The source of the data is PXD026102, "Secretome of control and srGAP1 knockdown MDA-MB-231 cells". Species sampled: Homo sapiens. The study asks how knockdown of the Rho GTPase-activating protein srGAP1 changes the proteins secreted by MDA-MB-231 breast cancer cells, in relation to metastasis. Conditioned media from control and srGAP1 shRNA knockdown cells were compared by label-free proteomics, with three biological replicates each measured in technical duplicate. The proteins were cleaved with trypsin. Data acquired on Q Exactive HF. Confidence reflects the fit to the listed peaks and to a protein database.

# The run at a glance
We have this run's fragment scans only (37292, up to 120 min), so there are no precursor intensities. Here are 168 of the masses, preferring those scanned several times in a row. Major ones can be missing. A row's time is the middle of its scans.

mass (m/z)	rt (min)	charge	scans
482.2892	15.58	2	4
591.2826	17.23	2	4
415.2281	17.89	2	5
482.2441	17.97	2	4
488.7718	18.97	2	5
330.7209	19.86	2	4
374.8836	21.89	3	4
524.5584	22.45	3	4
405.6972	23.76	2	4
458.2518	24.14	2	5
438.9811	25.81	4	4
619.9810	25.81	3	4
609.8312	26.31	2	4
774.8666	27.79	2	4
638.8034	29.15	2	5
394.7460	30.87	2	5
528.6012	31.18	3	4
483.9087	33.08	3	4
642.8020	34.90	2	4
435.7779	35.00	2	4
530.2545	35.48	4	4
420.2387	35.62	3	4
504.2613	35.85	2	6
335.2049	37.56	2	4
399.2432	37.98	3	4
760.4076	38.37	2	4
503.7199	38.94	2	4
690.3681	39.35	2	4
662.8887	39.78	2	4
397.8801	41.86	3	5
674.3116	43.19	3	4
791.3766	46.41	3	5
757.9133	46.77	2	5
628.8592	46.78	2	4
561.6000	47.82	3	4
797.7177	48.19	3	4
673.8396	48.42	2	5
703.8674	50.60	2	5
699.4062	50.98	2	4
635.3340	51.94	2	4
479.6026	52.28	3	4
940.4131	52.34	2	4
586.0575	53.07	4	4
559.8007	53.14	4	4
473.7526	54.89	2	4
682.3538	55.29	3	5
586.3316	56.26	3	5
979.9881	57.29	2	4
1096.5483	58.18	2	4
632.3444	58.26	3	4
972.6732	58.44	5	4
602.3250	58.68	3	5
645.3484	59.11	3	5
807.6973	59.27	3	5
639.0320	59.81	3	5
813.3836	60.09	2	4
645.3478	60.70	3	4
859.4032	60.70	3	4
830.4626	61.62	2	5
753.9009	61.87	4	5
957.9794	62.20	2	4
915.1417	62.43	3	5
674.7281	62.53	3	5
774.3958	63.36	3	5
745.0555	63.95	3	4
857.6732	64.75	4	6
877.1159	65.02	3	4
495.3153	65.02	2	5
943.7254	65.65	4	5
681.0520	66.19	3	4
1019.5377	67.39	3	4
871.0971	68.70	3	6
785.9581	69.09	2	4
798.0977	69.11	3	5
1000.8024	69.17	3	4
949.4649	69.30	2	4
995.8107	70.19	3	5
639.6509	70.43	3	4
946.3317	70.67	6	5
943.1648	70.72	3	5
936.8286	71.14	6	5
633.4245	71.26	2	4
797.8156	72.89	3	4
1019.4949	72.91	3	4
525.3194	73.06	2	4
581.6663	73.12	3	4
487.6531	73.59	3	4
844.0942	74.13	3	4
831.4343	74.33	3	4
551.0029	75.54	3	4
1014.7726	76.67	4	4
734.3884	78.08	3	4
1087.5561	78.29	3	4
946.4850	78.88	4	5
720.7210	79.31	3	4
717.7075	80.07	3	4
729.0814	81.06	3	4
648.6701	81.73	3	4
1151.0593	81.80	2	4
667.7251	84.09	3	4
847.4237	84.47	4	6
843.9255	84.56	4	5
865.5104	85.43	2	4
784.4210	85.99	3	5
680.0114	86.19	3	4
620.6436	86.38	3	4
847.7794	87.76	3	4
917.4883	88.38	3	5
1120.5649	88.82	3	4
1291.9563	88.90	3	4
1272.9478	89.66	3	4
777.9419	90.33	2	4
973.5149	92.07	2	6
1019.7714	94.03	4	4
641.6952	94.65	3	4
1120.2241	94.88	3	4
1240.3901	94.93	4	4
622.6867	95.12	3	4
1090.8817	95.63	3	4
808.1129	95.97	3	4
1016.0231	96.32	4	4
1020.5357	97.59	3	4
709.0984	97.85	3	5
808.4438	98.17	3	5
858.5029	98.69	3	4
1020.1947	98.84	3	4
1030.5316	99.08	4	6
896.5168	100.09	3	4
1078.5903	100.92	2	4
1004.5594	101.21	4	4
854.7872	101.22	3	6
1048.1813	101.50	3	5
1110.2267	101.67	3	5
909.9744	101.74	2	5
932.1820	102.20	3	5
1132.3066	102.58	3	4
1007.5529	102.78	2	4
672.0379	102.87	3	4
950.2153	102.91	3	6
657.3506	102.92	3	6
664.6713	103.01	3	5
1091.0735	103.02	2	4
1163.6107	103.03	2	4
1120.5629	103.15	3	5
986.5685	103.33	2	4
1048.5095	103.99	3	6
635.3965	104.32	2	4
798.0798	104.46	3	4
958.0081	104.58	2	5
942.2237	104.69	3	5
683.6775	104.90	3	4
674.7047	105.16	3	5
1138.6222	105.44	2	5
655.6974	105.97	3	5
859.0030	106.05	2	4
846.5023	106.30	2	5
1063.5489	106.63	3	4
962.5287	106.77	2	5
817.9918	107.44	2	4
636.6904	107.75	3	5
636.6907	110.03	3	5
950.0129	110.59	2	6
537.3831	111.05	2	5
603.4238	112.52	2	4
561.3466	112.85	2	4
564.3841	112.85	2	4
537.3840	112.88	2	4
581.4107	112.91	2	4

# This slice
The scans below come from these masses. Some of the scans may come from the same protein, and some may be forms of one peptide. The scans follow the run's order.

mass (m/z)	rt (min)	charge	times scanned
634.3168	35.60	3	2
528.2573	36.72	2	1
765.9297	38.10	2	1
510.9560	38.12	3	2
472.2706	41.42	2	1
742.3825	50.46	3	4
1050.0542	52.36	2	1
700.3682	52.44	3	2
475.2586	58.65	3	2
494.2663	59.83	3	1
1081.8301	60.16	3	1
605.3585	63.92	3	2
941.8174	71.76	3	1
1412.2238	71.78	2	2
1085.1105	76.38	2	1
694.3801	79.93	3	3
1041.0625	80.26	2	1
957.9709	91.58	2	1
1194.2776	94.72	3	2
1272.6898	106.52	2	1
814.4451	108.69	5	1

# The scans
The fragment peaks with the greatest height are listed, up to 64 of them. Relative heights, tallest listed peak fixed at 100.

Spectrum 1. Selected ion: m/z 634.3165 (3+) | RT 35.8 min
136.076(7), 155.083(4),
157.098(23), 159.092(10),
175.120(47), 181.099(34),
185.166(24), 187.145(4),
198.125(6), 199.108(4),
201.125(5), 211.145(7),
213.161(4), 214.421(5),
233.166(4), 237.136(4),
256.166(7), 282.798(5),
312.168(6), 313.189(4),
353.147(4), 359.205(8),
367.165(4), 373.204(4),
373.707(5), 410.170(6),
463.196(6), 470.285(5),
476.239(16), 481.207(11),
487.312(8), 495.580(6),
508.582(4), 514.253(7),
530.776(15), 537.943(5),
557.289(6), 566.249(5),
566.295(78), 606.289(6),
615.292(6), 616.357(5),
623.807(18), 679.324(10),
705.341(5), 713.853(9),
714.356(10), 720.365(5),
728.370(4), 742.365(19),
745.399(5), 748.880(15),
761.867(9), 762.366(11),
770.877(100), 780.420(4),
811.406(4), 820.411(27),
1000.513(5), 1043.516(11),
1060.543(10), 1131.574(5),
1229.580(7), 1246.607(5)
Assignment: not identified

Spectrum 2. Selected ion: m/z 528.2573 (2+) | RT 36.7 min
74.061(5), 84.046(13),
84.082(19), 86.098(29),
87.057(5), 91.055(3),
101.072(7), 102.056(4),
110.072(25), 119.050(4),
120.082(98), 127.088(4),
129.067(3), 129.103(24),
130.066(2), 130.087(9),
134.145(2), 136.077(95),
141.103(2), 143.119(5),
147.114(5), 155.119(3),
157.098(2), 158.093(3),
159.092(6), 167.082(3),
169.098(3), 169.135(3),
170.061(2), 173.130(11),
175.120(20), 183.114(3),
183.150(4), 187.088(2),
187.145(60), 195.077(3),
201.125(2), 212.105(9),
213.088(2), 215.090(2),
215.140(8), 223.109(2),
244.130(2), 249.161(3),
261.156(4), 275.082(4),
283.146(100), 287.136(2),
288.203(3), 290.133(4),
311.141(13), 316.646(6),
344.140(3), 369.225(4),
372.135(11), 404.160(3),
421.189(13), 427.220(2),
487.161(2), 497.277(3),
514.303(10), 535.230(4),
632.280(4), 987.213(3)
Assignment: FYLPNC(cam)NK
Chance of being right: 99%
Could also be: n/a
Source protein: Insulin-like growth factor-binding protein 1 (IGFBP1, P08833)
What each peak is:
- imm(K-NH3), 84.082
- imm(L/I), 86.098
- imm(N), 87.057
- imm(F), 120.082
- y1-H2O, 129.103
- y1-NH3, 130.087
- imm(Y), 136.077
- y1, 147.114
- internal PN, 212.105
- y2-NH3, 244.130
- y2, 261.156
- internal NC(cam), 275.082
- a2, 283.146
- b2, 311.141
- y5++, 316.646
- internal PNC(cam), 372.135
- y3-NH3, 404.160
- y3, 421.189
- y4, 535.230
- y5, 632.280

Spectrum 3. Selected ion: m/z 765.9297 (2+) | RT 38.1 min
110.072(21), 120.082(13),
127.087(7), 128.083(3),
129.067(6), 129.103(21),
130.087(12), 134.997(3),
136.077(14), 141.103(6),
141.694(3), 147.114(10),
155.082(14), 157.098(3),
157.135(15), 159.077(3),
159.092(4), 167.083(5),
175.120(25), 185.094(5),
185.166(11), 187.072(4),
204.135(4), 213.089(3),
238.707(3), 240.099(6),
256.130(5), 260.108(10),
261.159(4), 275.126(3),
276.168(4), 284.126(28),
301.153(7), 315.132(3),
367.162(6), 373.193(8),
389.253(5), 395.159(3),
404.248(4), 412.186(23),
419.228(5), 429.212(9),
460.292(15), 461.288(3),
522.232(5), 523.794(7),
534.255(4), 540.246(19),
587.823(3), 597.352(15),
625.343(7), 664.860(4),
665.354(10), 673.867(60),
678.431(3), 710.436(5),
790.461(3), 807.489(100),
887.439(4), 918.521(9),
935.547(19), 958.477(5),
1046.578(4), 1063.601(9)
Assignment: ALPGEQQPLHALTR
Chance of being right: 99%
Could also be: n/a
Source protein: Insulin-like growth factor-binding protein 1 (IGFBP1, P08833)
What each peak is:
- imm(H), 110.072
- internal PG-CO, 127.087
- internal PG, 155.082
- a2, 157.135
- internal GE-CO, 159.077
- y1, 175.120
- internal GE, 187.072
- y2, 276.168
- internal PGE, 284.126
- internal GEQ, 315.132
- y3, 389.253
- y7++, 404.248
- internal PGEQ, 412.186
- y4, 460.292
- y9-NH3++, 523.794
- internal PGEQQ, 540.246
- y10-H2O++, 587.823
- y5, 597.352
- y11++, 625.343
- y12-H2O++, 664.860
- y12-NH3++, 665.354
- y12++, 673.867
- y6, 710.436
- y7-NH3, 790.461
- y7, 807.489
- y8-NH3, 918.521
- y8, 935.547
- y9-NH3, 1046.578
- y9, 1063.601

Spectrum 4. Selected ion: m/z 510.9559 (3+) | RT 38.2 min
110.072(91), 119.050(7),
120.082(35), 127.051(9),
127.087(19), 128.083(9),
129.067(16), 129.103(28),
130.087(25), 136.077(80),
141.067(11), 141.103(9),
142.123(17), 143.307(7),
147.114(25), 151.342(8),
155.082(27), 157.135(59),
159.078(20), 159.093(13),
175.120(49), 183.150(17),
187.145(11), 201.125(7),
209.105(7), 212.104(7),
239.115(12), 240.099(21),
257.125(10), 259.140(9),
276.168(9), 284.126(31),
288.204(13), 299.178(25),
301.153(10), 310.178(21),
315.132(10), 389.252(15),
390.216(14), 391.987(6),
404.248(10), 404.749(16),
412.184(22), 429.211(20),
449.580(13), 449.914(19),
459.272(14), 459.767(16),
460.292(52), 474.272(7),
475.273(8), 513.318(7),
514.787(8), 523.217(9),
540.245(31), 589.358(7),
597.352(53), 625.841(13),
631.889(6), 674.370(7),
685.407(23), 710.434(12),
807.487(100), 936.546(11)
The same neutral mass as scan 3, in a different charge state and at about the same time. Recurring here: scan 3's y1, y2, y3, y4, y5, y6, y7 and y7++.
Assignment: ALPGEQQPLHALTR
Chance of being right: 99%
Could also be: n/a
Source protein: Insulin-like growth factor-binding protein 1 (IGFBP1, P08833)
What each peak is:
- imm(H), 110.072
- a2, 157.135
- y1, 175.120
- y2-NH3, 259.140
- y2, 276.168
- internal PGE, 284.126
- y5++, 299.178
- internal GEQ, 315.132
- y3, 389.252
- y7++, 404.248
- internal PGEQ, 412.184
- y12+++, 449.580
- y12+++ isotope, 449.914
- y8-H2O++, 459.272
- y8-NH3++, 459.767
- y4, 460.292
- internal PGEQQ, 540.245
- y5, 597.352
- y6, 710.434
- y7, 807.487

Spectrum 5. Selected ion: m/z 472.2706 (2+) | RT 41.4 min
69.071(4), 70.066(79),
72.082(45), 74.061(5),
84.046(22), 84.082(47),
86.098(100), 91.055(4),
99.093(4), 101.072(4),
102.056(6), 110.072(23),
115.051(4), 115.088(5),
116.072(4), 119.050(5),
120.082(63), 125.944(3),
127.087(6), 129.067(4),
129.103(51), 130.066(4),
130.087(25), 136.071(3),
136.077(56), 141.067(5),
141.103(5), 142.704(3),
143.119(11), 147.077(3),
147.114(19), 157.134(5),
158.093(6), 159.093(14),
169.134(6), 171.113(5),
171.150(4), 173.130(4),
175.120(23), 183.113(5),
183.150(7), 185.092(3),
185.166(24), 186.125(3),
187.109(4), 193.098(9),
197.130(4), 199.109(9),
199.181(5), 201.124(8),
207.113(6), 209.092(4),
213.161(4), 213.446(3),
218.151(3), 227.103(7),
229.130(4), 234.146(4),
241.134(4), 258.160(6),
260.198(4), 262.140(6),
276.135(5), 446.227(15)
Assignment: no confident match

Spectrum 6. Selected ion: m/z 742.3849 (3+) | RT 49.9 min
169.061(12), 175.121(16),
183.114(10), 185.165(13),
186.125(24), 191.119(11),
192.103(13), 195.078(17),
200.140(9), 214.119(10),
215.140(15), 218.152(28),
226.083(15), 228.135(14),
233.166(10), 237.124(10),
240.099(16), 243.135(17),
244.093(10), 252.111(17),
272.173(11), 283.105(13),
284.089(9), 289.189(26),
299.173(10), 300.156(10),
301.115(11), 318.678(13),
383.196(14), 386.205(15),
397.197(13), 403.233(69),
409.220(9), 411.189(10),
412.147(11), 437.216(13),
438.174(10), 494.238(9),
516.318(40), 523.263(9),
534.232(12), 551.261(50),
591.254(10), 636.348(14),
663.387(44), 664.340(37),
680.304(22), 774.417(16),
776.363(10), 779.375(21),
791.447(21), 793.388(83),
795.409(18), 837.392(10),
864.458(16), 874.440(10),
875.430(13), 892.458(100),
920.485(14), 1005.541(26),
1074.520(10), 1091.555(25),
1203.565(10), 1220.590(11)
Assignment: LGEHNIEVLEGNEQFINAAK
Chance of being right: 99%
Could also be: n/a
Source protein: Trypsin-2 (PRSS2, P07478) (or a close relative)
What each peak is:
- y2-H2O, 200.140
- internal IE-CO, 215.140
- y2, 218.152
- internal NE-H2O, 226.083
- internal NI, 228.135
- internal IE, 243.135
- internal NE, 244.093
- internal HN, 252.111
- internal EGN-H2O, 283.105
- y3, 289.189
- internal INA, 299.173
- b3, 300.156
- internal EGN, 301.115
- y4-NH3, 386.205
- b7++, 397.197
- y4, 403.233
- a4, 409.220
- b4, 437.216
- internal GEHN, 438.174
- internal EHNI, 494.238
- y5, 516.318
- a5, 523.263
- b5-NH3, 534.232
- b5, 551.261
- a6, 636.348
- y6, 663.387
- b6, 664.340
- y7-NH3, 774.417
- b7-NH3, 776.363
- y7, 791.447
- b7, 793.388
- a8, 864.458
- b8-H2O, 874.440
- b8-NH3, 875.430
- b8, 892.458
- y8, 920.485
- b9, 1005.541
- y10-NH3, 1074.520
- y10, 1091.555
- y11-NH3, 1203.565
- y11, 1220.590

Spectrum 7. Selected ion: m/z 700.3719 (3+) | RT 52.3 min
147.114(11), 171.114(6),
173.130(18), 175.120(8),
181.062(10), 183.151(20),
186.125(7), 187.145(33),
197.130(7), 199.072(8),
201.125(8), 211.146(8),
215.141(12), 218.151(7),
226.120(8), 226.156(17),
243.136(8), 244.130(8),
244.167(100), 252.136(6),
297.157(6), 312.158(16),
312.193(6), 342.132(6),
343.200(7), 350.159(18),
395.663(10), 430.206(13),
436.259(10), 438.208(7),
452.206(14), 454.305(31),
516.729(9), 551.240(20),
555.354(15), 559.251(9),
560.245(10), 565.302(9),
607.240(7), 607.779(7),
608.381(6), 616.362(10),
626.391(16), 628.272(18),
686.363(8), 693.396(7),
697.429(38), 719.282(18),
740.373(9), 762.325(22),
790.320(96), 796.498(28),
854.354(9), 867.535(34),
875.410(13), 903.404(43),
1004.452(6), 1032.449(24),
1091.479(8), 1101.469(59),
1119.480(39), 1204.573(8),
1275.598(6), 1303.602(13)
Assignment: RGTDEC(cam)AIESIAVAATPIPK
Chance of being right: 99%
Could also be: n/a
Source protein: Dipeptidyl peptidase 1 (CTSC, P53634)
What each peak is:
- y1, 147.114
- internal AV, 171.114
- internal SI-CO, 173.130
- internal PI-CO, 183.151
- internal SI, 201.125
- internal PI, 211.146
- internal IE-CO, 215.141
- internal AAT-H2O, 226.120
- y2-H2O, 226.156
- internal IE, 243.136
- internal AAT, 244.130
- y2, 244.167
- internal TPI, 312.193
- internal VAAT, 343.200
- b7++, 395.663
- b4, 430.206
- b8++, 452.206
- y4, 454.305
- b9++, 516.729
- b10-H2O++, 551.240
- y5, 555.354
- b5, 559.251
- b10++, 560.245
- b11-H2O++, 607.779
- y6-H2O, 608.381
- y6, 626.391
- y7, 697.429
- b6, 719.282
- a7, 762.325
- b7, 790.320
- y8, 796.498
- y9, 867.535
- a8, 875.410
- b8, 903.404
- a9, 1004.452
- b9, 1032.449
- a10, 1091.479
- b10-H2O, 1101.469
- b10, 1119.480
- b12, 1303.602

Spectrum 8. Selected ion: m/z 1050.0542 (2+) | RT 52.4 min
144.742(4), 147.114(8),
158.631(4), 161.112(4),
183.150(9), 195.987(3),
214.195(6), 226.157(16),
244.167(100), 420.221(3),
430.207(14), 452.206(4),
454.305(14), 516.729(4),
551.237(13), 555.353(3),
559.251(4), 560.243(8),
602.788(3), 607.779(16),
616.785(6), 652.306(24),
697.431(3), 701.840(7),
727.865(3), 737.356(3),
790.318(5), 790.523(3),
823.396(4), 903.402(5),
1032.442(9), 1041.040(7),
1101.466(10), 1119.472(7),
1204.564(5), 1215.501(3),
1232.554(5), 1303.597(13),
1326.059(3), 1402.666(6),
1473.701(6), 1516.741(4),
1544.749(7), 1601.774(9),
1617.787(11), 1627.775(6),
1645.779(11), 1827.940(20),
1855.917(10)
The same neutral mass as scan 7, at another charge and at about the same time. Shared peaks include scan 7's b10, b10++, b12, y1, y2, y4, y5 and y7.
Assignment: RGTDEC(cam)AIESIAVAATPIPK
Chance of being right: 99%
Could also be: n/a
Source protein: Dipeptidyl peptidase 1 (CTSC, P53634)
What each peak is:
- y1, 147.114
- y2-H2O, 226.157
- y2, 244.167
- b4, 430.207
- y4, 454.305
- b10-H2O++, 551.237
- y5, 555.353
- b5, 559.251
- b10++, 560.243
- b11-H2O++, 607.779
- b11++, 616.785
- b12++, 652.306
- y7, 697.431
- b13++, 701.840
- b14++, 737.356
- b7, 790.318
- b16++, 823.396
- b8, 903.402
- b9, 1032.442
- precursor-H2O++, 1041.040
- b10-H2O, 1101.466
- b10, 1119.472
- a11, 1204.564
- b11, 1232.554
- b12, 1303.597
- b13, 1402.666
- b14, 1473.701
- a15, 1516.741
- b15, 1544.749
- a16, 1617.787
- b16-H2O, 1627.775
- b16, 1645.779
- a18, 1827.940
- b18, 1855.917

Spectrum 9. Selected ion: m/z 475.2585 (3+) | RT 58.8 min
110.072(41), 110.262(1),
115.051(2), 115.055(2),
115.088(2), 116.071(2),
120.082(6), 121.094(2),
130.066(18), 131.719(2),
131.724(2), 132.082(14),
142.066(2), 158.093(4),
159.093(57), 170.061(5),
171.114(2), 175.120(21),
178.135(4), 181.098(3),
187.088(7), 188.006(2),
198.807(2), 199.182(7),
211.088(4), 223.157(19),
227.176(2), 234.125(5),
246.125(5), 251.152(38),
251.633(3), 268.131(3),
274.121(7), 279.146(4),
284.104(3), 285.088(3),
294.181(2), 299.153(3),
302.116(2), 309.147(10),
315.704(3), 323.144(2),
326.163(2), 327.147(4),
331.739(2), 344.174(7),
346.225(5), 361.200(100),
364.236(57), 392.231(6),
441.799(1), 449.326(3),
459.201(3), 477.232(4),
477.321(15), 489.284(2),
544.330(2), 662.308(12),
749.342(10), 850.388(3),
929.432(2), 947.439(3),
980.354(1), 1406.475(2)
Assignment: ILHLPTSWDWR
Chance of being right: 99%
Could also be: n/a
Source protein: Dipeptidyl peptidase 1 (CTSC, P53634)
What each peak is:
- imm(H), 110.072
- y1-NH3, 158.093
- imm(W), 159.093
- y1, 175.120
- a2, 199.182
- internal LH-CO, 223.157
- b2, 227.176
- internal SW-CO, 246.125
- internal LH, 251.152
- internal SW, 274.121
- internal WD, 302.116
- y4-NH3++, 323.144
- y2-NH3, 344.174
- b3-H2O, 346.225
- y2, 361.200
- b3, 364.236
- a4, 449.326
- y3-NH3, 459.201
- b4, 477.321
- y4, 662.308
- y5, 749.342
- y6, 850.388
- y7-H2O, 929.432
- y7, 947.439

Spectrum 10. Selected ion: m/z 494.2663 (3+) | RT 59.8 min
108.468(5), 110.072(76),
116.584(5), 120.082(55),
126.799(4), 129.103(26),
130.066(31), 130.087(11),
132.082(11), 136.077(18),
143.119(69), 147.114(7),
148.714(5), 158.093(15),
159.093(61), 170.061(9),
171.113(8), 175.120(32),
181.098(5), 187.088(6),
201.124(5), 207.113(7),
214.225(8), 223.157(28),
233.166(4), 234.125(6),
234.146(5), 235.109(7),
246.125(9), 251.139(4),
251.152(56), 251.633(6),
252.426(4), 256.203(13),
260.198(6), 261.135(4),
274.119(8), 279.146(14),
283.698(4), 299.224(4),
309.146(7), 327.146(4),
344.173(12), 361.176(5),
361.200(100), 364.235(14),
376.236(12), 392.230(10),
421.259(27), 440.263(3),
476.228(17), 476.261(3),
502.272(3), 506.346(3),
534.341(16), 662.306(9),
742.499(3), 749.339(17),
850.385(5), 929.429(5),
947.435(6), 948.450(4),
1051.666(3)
Relative to scan 9, the neutral mass is about 57.02 Da heavier. The peaks in common include scan 9's y1, y2, y4, y5, y6 and y7. Moved by the same mass: scan 9's b3 to 421.259, b4 to 534.341.
Assignment: (cam)-ILHLPTSWDWR
Chance of being right: 70%
Could also be: ILH(cam)LPTSWDWR 20%
Positional isomers that this scan does not fully resolve.
Source protein: Dipeptidyl peptidase 1 (CTSC, P53634)
What each peak is, taking the likeliest candidate:
- imm(H), 110.072
- a1, 143.119
- y1-NH3, 158.093
- imm(W), 159.093
- b1, 171.113
- y1, 175.120
- internal LH-CO, 223.157
- internal SW-CO, 246.125
- internal LH, 251.152
- a2, 256.203
- internal SW, 274.119
- y2-NH3, 344.173
- y2, 361.200
- internal LHL, 364.235
- b3, 421.259
- y3, 476.228
- a4, 506.346
- b4, 534.341
- y4, 662.306
- y5, 749.339
- y6, 850.385
- y7-H2O, 929.429
- y7, 947.435

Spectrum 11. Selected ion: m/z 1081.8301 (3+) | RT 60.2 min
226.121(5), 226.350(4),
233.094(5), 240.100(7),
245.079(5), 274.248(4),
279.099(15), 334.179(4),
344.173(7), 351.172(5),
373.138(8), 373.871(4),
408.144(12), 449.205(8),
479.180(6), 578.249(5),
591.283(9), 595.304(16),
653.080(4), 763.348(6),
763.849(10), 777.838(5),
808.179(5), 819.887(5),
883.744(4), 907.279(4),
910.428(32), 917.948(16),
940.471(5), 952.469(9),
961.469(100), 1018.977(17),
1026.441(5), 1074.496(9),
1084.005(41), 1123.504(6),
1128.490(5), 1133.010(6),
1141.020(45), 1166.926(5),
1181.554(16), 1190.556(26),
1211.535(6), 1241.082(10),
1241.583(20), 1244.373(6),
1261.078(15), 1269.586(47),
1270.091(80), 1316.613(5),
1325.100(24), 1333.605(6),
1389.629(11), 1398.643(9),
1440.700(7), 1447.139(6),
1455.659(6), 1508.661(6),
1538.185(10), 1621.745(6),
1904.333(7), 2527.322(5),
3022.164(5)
Assignment: AVYDEQGTVDEDSPVLTQDRDWEAYWR
Chance of being right: 99%
Could also be: n/a
Source protein: DnaJ homolog subfamily C member 9 (DNAJC9, Q8WXX5)
What each peak is:
- internal DE, 245.079
- internal YD, 279.099
- b3, 334.179
- y2-NH3, 344.173
- internal DEQ, 373.138
- internal YDE, 408.144
- b4, 449.205
- b5, 578.249
- y8++, 591.283
- y4, 595.304
- y11++, 763.348
- y11++ isotope, 763.849
- y12++, 819.887
- y6, 910.428
- y14++, 917.948
- y15-H2O++, 952.469
- y15++, 961.469
- y16++, 1018.977
- y17-H2O++, 1074.496
- y18++, 1141.020
- y8, 1181.554
- y19++, 1190.556
- y20++, 1241.082
- y20++ isotope, 1241.583
- y21-NH3++, 1261.078
- y21++, 1269.586
- y21++ isotope, 1270.091
- b23++, 1325.100
- y22++, 1333.605
- y23-NH3++, 1389.629
- y24-NH3++, 1447.139
- y24++, 1455.659
- y11-NH3, 1508.661
- y12-NH3, 1621.745

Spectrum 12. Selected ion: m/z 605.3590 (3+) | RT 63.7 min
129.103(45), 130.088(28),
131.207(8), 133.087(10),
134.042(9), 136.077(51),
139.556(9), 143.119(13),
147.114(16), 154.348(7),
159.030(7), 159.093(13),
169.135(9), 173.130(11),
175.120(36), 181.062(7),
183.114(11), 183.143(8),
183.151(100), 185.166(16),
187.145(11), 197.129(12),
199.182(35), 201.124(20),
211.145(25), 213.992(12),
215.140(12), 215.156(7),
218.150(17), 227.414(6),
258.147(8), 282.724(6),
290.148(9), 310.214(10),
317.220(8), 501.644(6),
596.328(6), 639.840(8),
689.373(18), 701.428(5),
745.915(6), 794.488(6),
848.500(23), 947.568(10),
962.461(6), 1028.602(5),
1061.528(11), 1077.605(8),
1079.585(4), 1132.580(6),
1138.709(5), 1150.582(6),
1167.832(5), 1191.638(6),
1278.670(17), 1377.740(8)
Assignment: LLPLVSDEVFIRDVAK
Chance of being right: 98%
Could also be: n/a
Source protein: Glycogen phosphorylase, brain form (PYGB, P11216)
What each peak is:
- y1-H2O, 129.103
- y1-NH3, 130.088
- y1, 147.114
- a2, 199.182
- y2-NH3, 201.124
- y2, 218.150
- internal PLV, 310.214
- y3, 317.220
- y10++, 596.328
- y11++, 639.840
- y12++, 689.373
- y6, 701.428
- y13++, 745.915
- y7, 848.500
- y8, 947.568
- y10, 1191.638
- y11, 1278.670
- y12, 1377.740

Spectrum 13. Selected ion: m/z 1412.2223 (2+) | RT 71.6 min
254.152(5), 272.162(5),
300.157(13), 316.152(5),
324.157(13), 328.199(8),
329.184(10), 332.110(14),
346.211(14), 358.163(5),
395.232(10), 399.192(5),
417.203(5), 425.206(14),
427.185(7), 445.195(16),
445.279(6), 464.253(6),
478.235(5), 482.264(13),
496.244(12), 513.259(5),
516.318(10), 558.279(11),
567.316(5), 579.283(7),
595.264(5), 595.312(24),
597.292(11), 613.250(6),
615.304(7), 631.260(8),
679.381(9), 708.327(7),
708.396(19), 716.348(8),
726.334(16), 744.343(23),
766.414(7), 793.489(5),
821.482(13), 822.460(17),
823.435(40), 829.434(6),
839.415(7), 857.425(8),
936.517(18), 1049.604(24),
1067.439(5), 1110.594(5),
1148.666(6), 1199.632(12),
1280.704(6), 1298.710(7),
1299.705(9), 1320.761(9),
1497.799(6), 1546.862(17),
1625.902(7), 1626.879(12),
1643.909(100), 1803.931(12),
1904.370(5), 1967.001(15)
Assignment: EGILSDEIYC(cam)PPETAVLLGSYAVQAK
Chance of being right: 99%
Could also be: n/a
Source protein: Ezrin (EZR, P15311)
What each peak is:
- a3, 272.162
- b3, 300.157
- internal LSD, 316.152
- internal PPE, 324.157
- y3-H2O, 328.199
- y3-NH3, 329.184
- internal SDE, 332.110
- y3, 346.211
- internal DEI, 358.163
- b4-H2O, 395.232
- internal PETA, 399.192
- internal PPET, 425.206
- internal LSDE, 445.195
- y4, 445.279
- b5-H2O, 482.264
- internal PPETA, 496.244
- y5, 516.318
- internal PPETAV, 595.312
- b6-H2O, 597.292
- b6, 615.304
- y6, 679.381
- a7, 716.348
- b7-H2O, 726.334
- b7, 744.343
- y7, 766.414
- y16++, 822.460
- y8, 823.435
- a8, 829.434
- b8-H2O, 839.415
- b8, 857.425
- y9, 936.517
- y10, 1049.604
- y11, 1148.666
- y13, 1320.761
- y15, 1546.862
- y16-H2O, 1625.902
- y16-NH3, 1626.879
- y16, 1643.909
- y17, 1803.931
- y18, 1967.001

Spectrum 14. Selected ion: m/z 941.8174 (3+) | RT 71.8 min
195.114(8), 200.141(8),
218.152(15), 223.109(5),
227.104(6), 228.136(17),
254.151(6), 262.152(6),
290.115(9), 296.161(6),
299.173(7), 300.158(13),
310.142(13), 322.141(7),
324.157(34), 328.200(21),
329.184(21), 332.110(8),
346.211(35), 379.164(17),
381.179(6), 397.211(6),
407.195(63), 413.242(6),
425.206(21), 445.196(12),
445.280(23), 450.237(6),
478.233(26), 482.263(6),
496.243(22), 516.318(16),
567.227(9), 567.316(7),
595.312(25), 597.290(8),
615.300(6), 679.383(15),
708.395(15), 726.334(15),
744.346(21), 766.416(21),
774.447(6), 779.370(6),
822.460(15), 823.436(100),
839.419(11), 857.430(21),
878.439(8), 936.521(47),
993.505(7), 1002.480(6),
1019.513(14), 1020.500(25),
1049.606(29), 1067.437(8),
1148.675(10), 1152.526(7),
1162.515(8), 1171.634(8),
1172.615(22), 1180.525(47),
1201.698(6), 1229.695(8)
The same neutral mass as scan 13, in a different charge state and at about the same time. Recurring here: that scan's y5, y6, y7, y8, y9, y10, y11 and y16++.
Assignment: EGILSDEIYC(cam)PPETAVLLGSYAVQAK
Chance of being right: 99%
Could also be: n/a
Source protein: Ezrin (EZR, P15311)
What each peak is:
- internal PP, 195.114
- y2-H2O, 200.141
- y2, 218.152
- internal PE, 227.104
- internal VQ, 228.136
- internal AVQ, 299.173
- b3, 300.158
- internal SYA, 322.141
- internal PPE, 324.157
- y3-H2O, 328.200
- y3-NH3, 329.184
- internal SDE, 332.110
- y3, 346.211
- internal GSYA, 379.164
- b4, 413.242
- internal PPET, 425.206
- internal LSDE, 445.196
- y4, 445.280
- b5-H2O, 482.263
- internal PPETA, 496.243
- y5, 516.318
- internal PPETAV, 595.312
- b6-H2O, 597.290
- b6, 615.300
- y6, 679.383
- b7-H2O, 726.334
- b7, 744.346
- y7, 766.416
- y16++, 822.460
- y8, 823.436
- b8-H2O, 839.419
- b8, 857.430
- y9, 936.521
- b9-H2O, 1002.480
- b9, 1020.500
- y10, 1049.606
- y11, 1148.675
- a10, 1152.526
- b10-H2O, 1162.515
- b10, 1180.525
- y12-H2O, 1201.698

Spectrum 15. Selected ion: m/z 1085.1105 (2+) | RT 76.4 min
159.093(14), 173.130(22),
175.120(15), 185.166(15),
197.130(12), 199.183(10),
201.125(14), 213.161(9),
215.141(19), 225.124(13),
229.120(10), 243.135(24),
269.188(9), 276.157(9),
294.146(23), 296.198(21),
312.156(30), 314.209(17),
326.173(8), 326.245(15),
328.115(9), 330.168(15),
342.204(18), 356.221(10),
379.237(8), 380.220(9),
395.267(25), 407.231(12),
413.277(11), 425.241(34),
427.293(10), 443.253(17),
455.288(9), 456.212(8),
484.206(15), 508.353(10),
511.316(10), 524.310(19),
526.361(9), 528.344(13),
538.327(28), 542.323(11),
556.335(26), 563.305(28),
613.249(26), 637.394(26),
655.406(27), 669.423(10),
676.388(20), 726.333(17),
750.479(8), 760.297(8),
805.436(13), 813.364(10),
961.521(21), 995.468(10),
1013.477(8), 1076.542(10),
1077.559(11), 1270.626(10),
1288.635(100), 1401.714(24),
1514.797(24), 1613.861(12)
Assignment: ELSLLVLLPDDGVELSTVEK
Chance of being right: 99%
Could also be: n/a
Source protein: Serpin B9 (SERPINB9, P50453)
What each peak is:
- internal LS-CO, 173.130
- internal LV-CO, 185.166
- internal LS, 201.125
- internal LV, 213.161
- a2, 215.141
- b2-H2O, 225.124
- internal VE, 229.120
- b2, 243.135
- y2, 276.157
- internal LSL-H2O, 296.198
- b3-H2O, 312.156
- internal LSL, 314.209
- internal LPD, 326.173
- internal LLV, 326.245
- internal PDD, 328.115
- b3, 330.168
- internal VEL, 342.204
- internal SLLV, 413.277
- b4-H2O, 425.241
- internal LSLL, 427.293
- b4, 443.253
- internal PDDGV, 484.206
- a5, 528.344
- b5-H2O, 538.327
- b5, 556.335
- y5, 563.305
- internal PDDGVE, 613.249
- b6-H2O, 637.394
- b6, 655.406
- y6, 676.388
- b7-H2O, 750.479
- y7, 805.436
- y9, 961.521
- y10, 1076.542
- y12-H2O, 1270.626
- y12, 1288.635
- y13, 1401.714
- y14, 1514.797
- y15, 1613.861

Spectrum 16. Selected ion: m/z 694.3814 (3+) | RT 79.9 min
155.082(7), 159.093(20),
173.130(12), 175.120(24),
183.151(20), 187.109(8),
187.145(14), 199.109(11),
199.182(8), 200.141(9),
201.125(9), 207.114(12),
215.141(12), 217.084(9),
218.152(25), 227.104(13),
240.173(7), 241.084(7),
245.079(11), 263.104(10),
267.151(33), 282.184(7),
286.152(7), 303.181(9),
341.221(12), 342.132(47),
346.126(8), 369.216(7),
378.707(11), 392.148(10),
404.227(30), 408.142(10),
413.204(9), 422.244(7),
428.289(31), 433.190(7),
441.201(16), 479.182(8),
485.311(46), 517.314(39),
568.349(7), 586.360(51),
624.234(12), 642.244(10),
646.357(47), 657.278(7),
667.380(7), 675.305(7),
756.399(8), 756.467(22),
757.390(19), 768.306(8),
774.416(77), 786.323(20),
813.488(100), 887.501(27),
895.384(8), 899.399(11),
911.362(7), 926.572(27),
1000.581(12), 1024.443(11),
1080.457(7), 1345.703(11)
Assignment: ISFDEYWTLIGGITGPIAK
Chance of being right: 90%
Could also be: n/a
Source protein: Protein S100-A16 (S100A16, Q96FQ6)
What each peak is:
- imm(W), 159.093
- a2, 173.130
- y2-H2O, 200.141
- b2, 201.125
- y2, 218.152
- internal PIA, 282.184
- y7-H2O++, 341.221
- internal ITGP, 369.216
- internal FDE, 392.148
- internal DEY, 408.142
- y4, 428.289
- internal SFDE, 479.182
- y5, 485.311
- y6-H2O, 568.349
- y6, 586.360
- y8, 756.467
- y9, 813.488
- y10, 926.572
- b8-H2O, 1024.443

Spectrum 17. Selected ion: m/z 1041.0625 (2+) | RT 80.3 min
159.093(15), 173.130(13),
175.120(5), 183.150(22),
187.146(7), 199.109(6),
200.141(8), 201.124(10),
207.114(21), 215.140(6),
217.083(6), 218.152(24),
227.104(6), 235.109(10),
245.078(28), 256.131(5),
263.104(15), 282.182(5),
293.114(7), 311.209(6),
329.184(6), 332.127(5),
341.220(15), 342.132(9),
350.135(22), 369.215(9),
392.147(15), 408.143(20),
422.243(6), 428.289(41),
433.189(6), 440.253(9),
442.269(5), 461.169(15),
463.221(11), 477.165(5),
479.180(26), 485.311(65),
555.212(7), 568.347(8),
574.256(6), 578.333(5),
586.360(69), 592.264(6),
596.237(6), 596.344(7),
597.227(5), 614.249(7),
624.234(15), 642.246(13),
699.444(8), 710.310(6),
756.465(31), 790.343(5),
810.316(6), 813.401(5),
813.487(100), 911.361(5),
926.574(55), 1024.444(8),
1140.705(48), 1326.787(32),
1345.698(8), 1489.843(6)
The same neutral mass as scan 16, in a different charge state and at about the same time. Recurring here: scan 16's b2, y2, y4, y5, y6, y8, y9 and y10.
Assignment: ISFDEYWTLIGGITGPIAK
Chance of being right: 99%
Could also be: n/a
Source protein: Protein S100-A16 (S100A16, Q96FQ6)
What each peak is:
- imm(W), 159.093
- a2, 173.130
- internal TL-CO, 187.146
- y2-H2O, 200.141
- b2, 201.124
- internal SF-CO, 207.114
- internal TL, 215.140
- internal DE-CO, 217.083
- y2, 218.152
- internal SF, 235.109
- internal DE, 245.078
- internal TGP, 256.131
- internal FD, 263.104
- internal PIA, 282.182
- internal EY, 293.114
- internal GGIT, 329.184
- internal SFD-H2O, 332.127
- internal LIGG, 341.220
- internal SFD, 350.135
- internal ITGP, 369.215
- internal FDE, 392.147
- internal DEY, 408.143
- y4, 428.289
- b4, 463.221
- internal SFDE, 479.180
- y5, 485.311
- internal FDEY, 555.212
- y6-H2O, 568.347
- b5-H2O, 574.256
- y6, 586.360
- b5, 592.264
- y7, 699.444
- y8, 756.465
- y9, 813.487
- y10, 926.574
- b8-H2O, 1024.444
- y12, 1140.705
- y13, 1326.787
- y14, 1489.843

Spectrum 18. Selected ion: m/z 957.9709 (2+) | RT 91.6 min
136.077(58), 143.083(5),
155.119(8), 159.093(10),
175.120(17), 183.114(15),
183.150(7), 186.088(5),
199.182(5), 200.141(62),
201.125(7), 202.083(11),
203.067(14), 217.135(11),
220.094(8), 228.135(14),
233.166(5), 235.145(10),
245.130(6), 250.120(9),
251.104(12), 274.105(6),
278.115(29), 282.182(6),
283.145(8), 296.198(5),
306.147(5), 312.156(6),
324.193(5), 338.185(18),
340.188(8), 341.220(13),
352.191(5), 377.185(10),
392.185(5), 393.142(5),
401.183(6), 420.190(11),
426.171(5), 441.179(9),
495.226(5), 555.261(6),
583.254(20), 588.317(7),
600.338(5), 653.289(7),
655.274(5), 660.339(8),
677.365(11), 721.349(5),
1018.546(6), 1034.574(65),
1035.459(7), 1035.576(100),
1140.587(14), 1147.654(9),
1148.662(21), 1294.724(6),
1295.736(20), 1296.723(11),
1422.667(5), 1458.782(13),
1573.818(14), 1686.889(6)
Assignment: (carb)-VYNYVDWIKDTIAANS
Chance of being right: 40%
Could also be: n/a
Source protein: Trypsin-2 (PRSS2, P07478) (or a close relative), if the peptide is right
What each peak is:
- imm(Y), 136.077
- b1, 143.083
- imm(W), 159.093
- y2-H2O, 202.083
- y2-NH3, 203.067
- y2, 220.094
- y3-NH3, 274.105
- b2, 306.147
- b3, 420.190
- a4, 555.261
- b4, 583.254
- b11-H2O, 1422.667

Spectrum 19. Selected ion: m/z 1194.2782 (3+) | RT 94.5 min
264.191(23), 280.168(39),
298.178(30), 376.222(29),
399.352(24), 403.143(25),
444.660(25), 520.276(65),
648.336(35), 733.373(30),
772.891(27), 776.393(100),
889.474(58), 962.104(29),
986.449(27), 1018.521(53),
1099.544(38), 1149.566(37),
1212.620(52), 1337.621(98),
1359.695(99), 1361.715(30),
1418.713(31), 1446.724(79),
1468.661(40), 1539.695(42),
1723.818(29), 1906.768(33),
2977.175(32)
Assignment: LRATGEDENILFSPLSIALAMGMMELGAQGSTQK via the M+1 peak
Chance of being right: 90%
Could also be: n/a
Source protein: Neuroserpin (SERPINI1, Q99574)
What each peak is:
- internal SPL-H2O, 280.168
- internal SPL, 298.178
- y3, 376.222
- y5, 520.276
- y6, 648.336
- y8, 776.393
- y9, 889.474
- b9, 986.449
- y10, 1018.521
- b10, 1099.544
- y11, 1149.566
- b11, 1212.620
- y13, 1337.621
- b12, 1359.695
- b13, 1446.724
- y14, 1468.661
- y15, 1539.695
- y17, 1723.818

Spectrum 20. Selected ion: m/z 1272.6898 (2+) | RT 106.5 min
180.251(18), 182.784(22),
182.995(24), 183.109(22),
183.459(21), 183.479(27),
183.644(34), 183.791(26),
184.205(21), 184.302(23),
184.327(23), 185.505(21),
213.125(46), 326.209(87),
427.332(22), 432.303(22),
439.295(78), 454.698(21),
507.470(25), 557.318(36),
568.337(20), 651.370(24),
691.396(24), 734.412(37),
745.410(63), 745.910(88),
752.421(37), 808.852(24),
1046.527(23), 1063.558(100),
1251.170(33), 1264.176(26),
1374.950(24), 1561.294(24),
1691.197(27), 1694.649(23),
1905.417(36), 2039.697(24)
Assignment: (ac)-AVLLETTLGDVVIDLYTEERPR
Chance of being right: 90%
Could also be: n/a
Source protein: Peptidyl-prolyl cis-trans isomerase-like 4 (PPIL4, Q8WUA2)
What each peak is:
- b2, 213.125
- b3, 326.209
- b4, 439.295
- y4, 557.318
- b5, 568.337
- b6-H2O, 651.370
- y12++, 745.410
- y12++ isotope, 745.910
- b7-H2O, 752.421
- y8-NH3, 1046.527
- y8, 1063.558
- precursor-NH3++, 1264.176

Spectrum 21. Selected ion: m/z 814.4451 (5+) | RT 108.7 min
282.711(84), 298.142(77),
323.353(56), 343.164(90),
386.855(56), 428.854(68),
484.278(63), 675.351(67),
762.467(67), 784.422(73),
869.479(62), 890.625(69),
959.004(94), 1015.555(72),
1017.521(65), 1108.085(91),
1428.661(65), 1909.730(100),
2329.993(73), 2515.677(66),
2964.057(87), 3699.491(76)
Assignment: NSVTSLLSIINDLLEQLGQLDTVDLN(deam)KLNEIEGTLNK
Chance of being right: 50%
Could also be: n/a
Source protein: Laminin subunit gamma-1 (LAMC1, P11047), if the peptide is right
What each peak is:
- internal IND, 343.164
- internal LLEQ, 484.278
- b8-H2O, 784.422
- y17++, 959.004
- y18++, 1015.555
- y9, 1017.521
- y20++, 1108.085

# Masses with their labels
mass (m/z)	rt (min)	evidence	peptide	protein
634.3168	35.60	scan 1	no label	-
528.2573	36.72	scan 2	FYLPNC(cam)NK	IGFBP1
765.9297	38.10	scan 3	ALPGEQQPLHALTR	IGFBP1
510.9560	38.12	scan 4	ALPGEQQPLHALTR	IGFBP1
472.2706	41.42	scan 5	no label	-
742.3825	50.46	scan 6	LGEHNIEVLEGNEQFINAAK	PRSS2 (or a close relative)
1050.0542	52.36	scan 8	RGTDEC(cam)AIESIAVAATPIPK	CTSC
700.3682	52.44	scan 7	RGTDEC(cam)AIESIAVAATPIPK	CTSC
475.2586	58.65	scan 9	ILHLPTSWDWR	CTSC
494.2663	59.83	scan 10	(cam)-ILHLPTSWDWR (site uncertain)	CTSC
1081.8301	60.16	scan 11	AVYDEQGTVDEDSPVLTQDRDWEAYWR	DNAJC9
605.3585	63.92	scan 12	LLPLVSDEVFIRDVAK	PYGB
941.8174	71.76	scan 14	EGILSDEIYC(cam)PPETAVLLGSYAVQAK	EZR
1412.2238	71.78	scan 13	EGILSDEIYC(cam)PPETAVLLGSYAVQAK	EZR
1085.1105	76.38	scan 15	ELSLLVLLPDDGVELSTVEK	SERPINB9
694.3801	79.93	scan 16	ISFDEYWTLIGGITGPIAK	S100A16
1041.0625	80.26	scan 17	ISFDEYWTLIGGITGPIAK	S100A16
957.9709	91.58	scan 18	(carb)-VYNYVDWIKDTIAANS (only a guess)	PRSS2 (or a close relative), if the peptide is right
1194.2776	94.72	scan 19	LRATGEDENILFSPLSIALAMGMMELGAQGSTQK via the M+1 peak	SERPINI1
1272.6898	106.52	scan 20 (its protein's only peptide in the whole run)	(ac)-AVLLETTLGDVVIDLYTEERPR	PPIL4 (rests on one peptide)
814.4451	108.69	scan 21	NSVTSLLSIINDLLEQLGQLDTVDLN(deam)KLNEIEGTLNK (only a guess)	LAMC1, if the peptide is right

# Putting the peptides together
- Scans 2, 3 and 4: 2 peptides of Insulin-like growth factor-binding protein 1 (IGFBP1, P08833). These scans cover residues 86-99 and 201-208 of its 259 residues.
- Scans 7, 8, 9 and 10: 2 peptides of Dipeptidyl peptidase 1 (CTSC, P53634). These scans cover residues 228-238 and 443-462 of its 463 residues.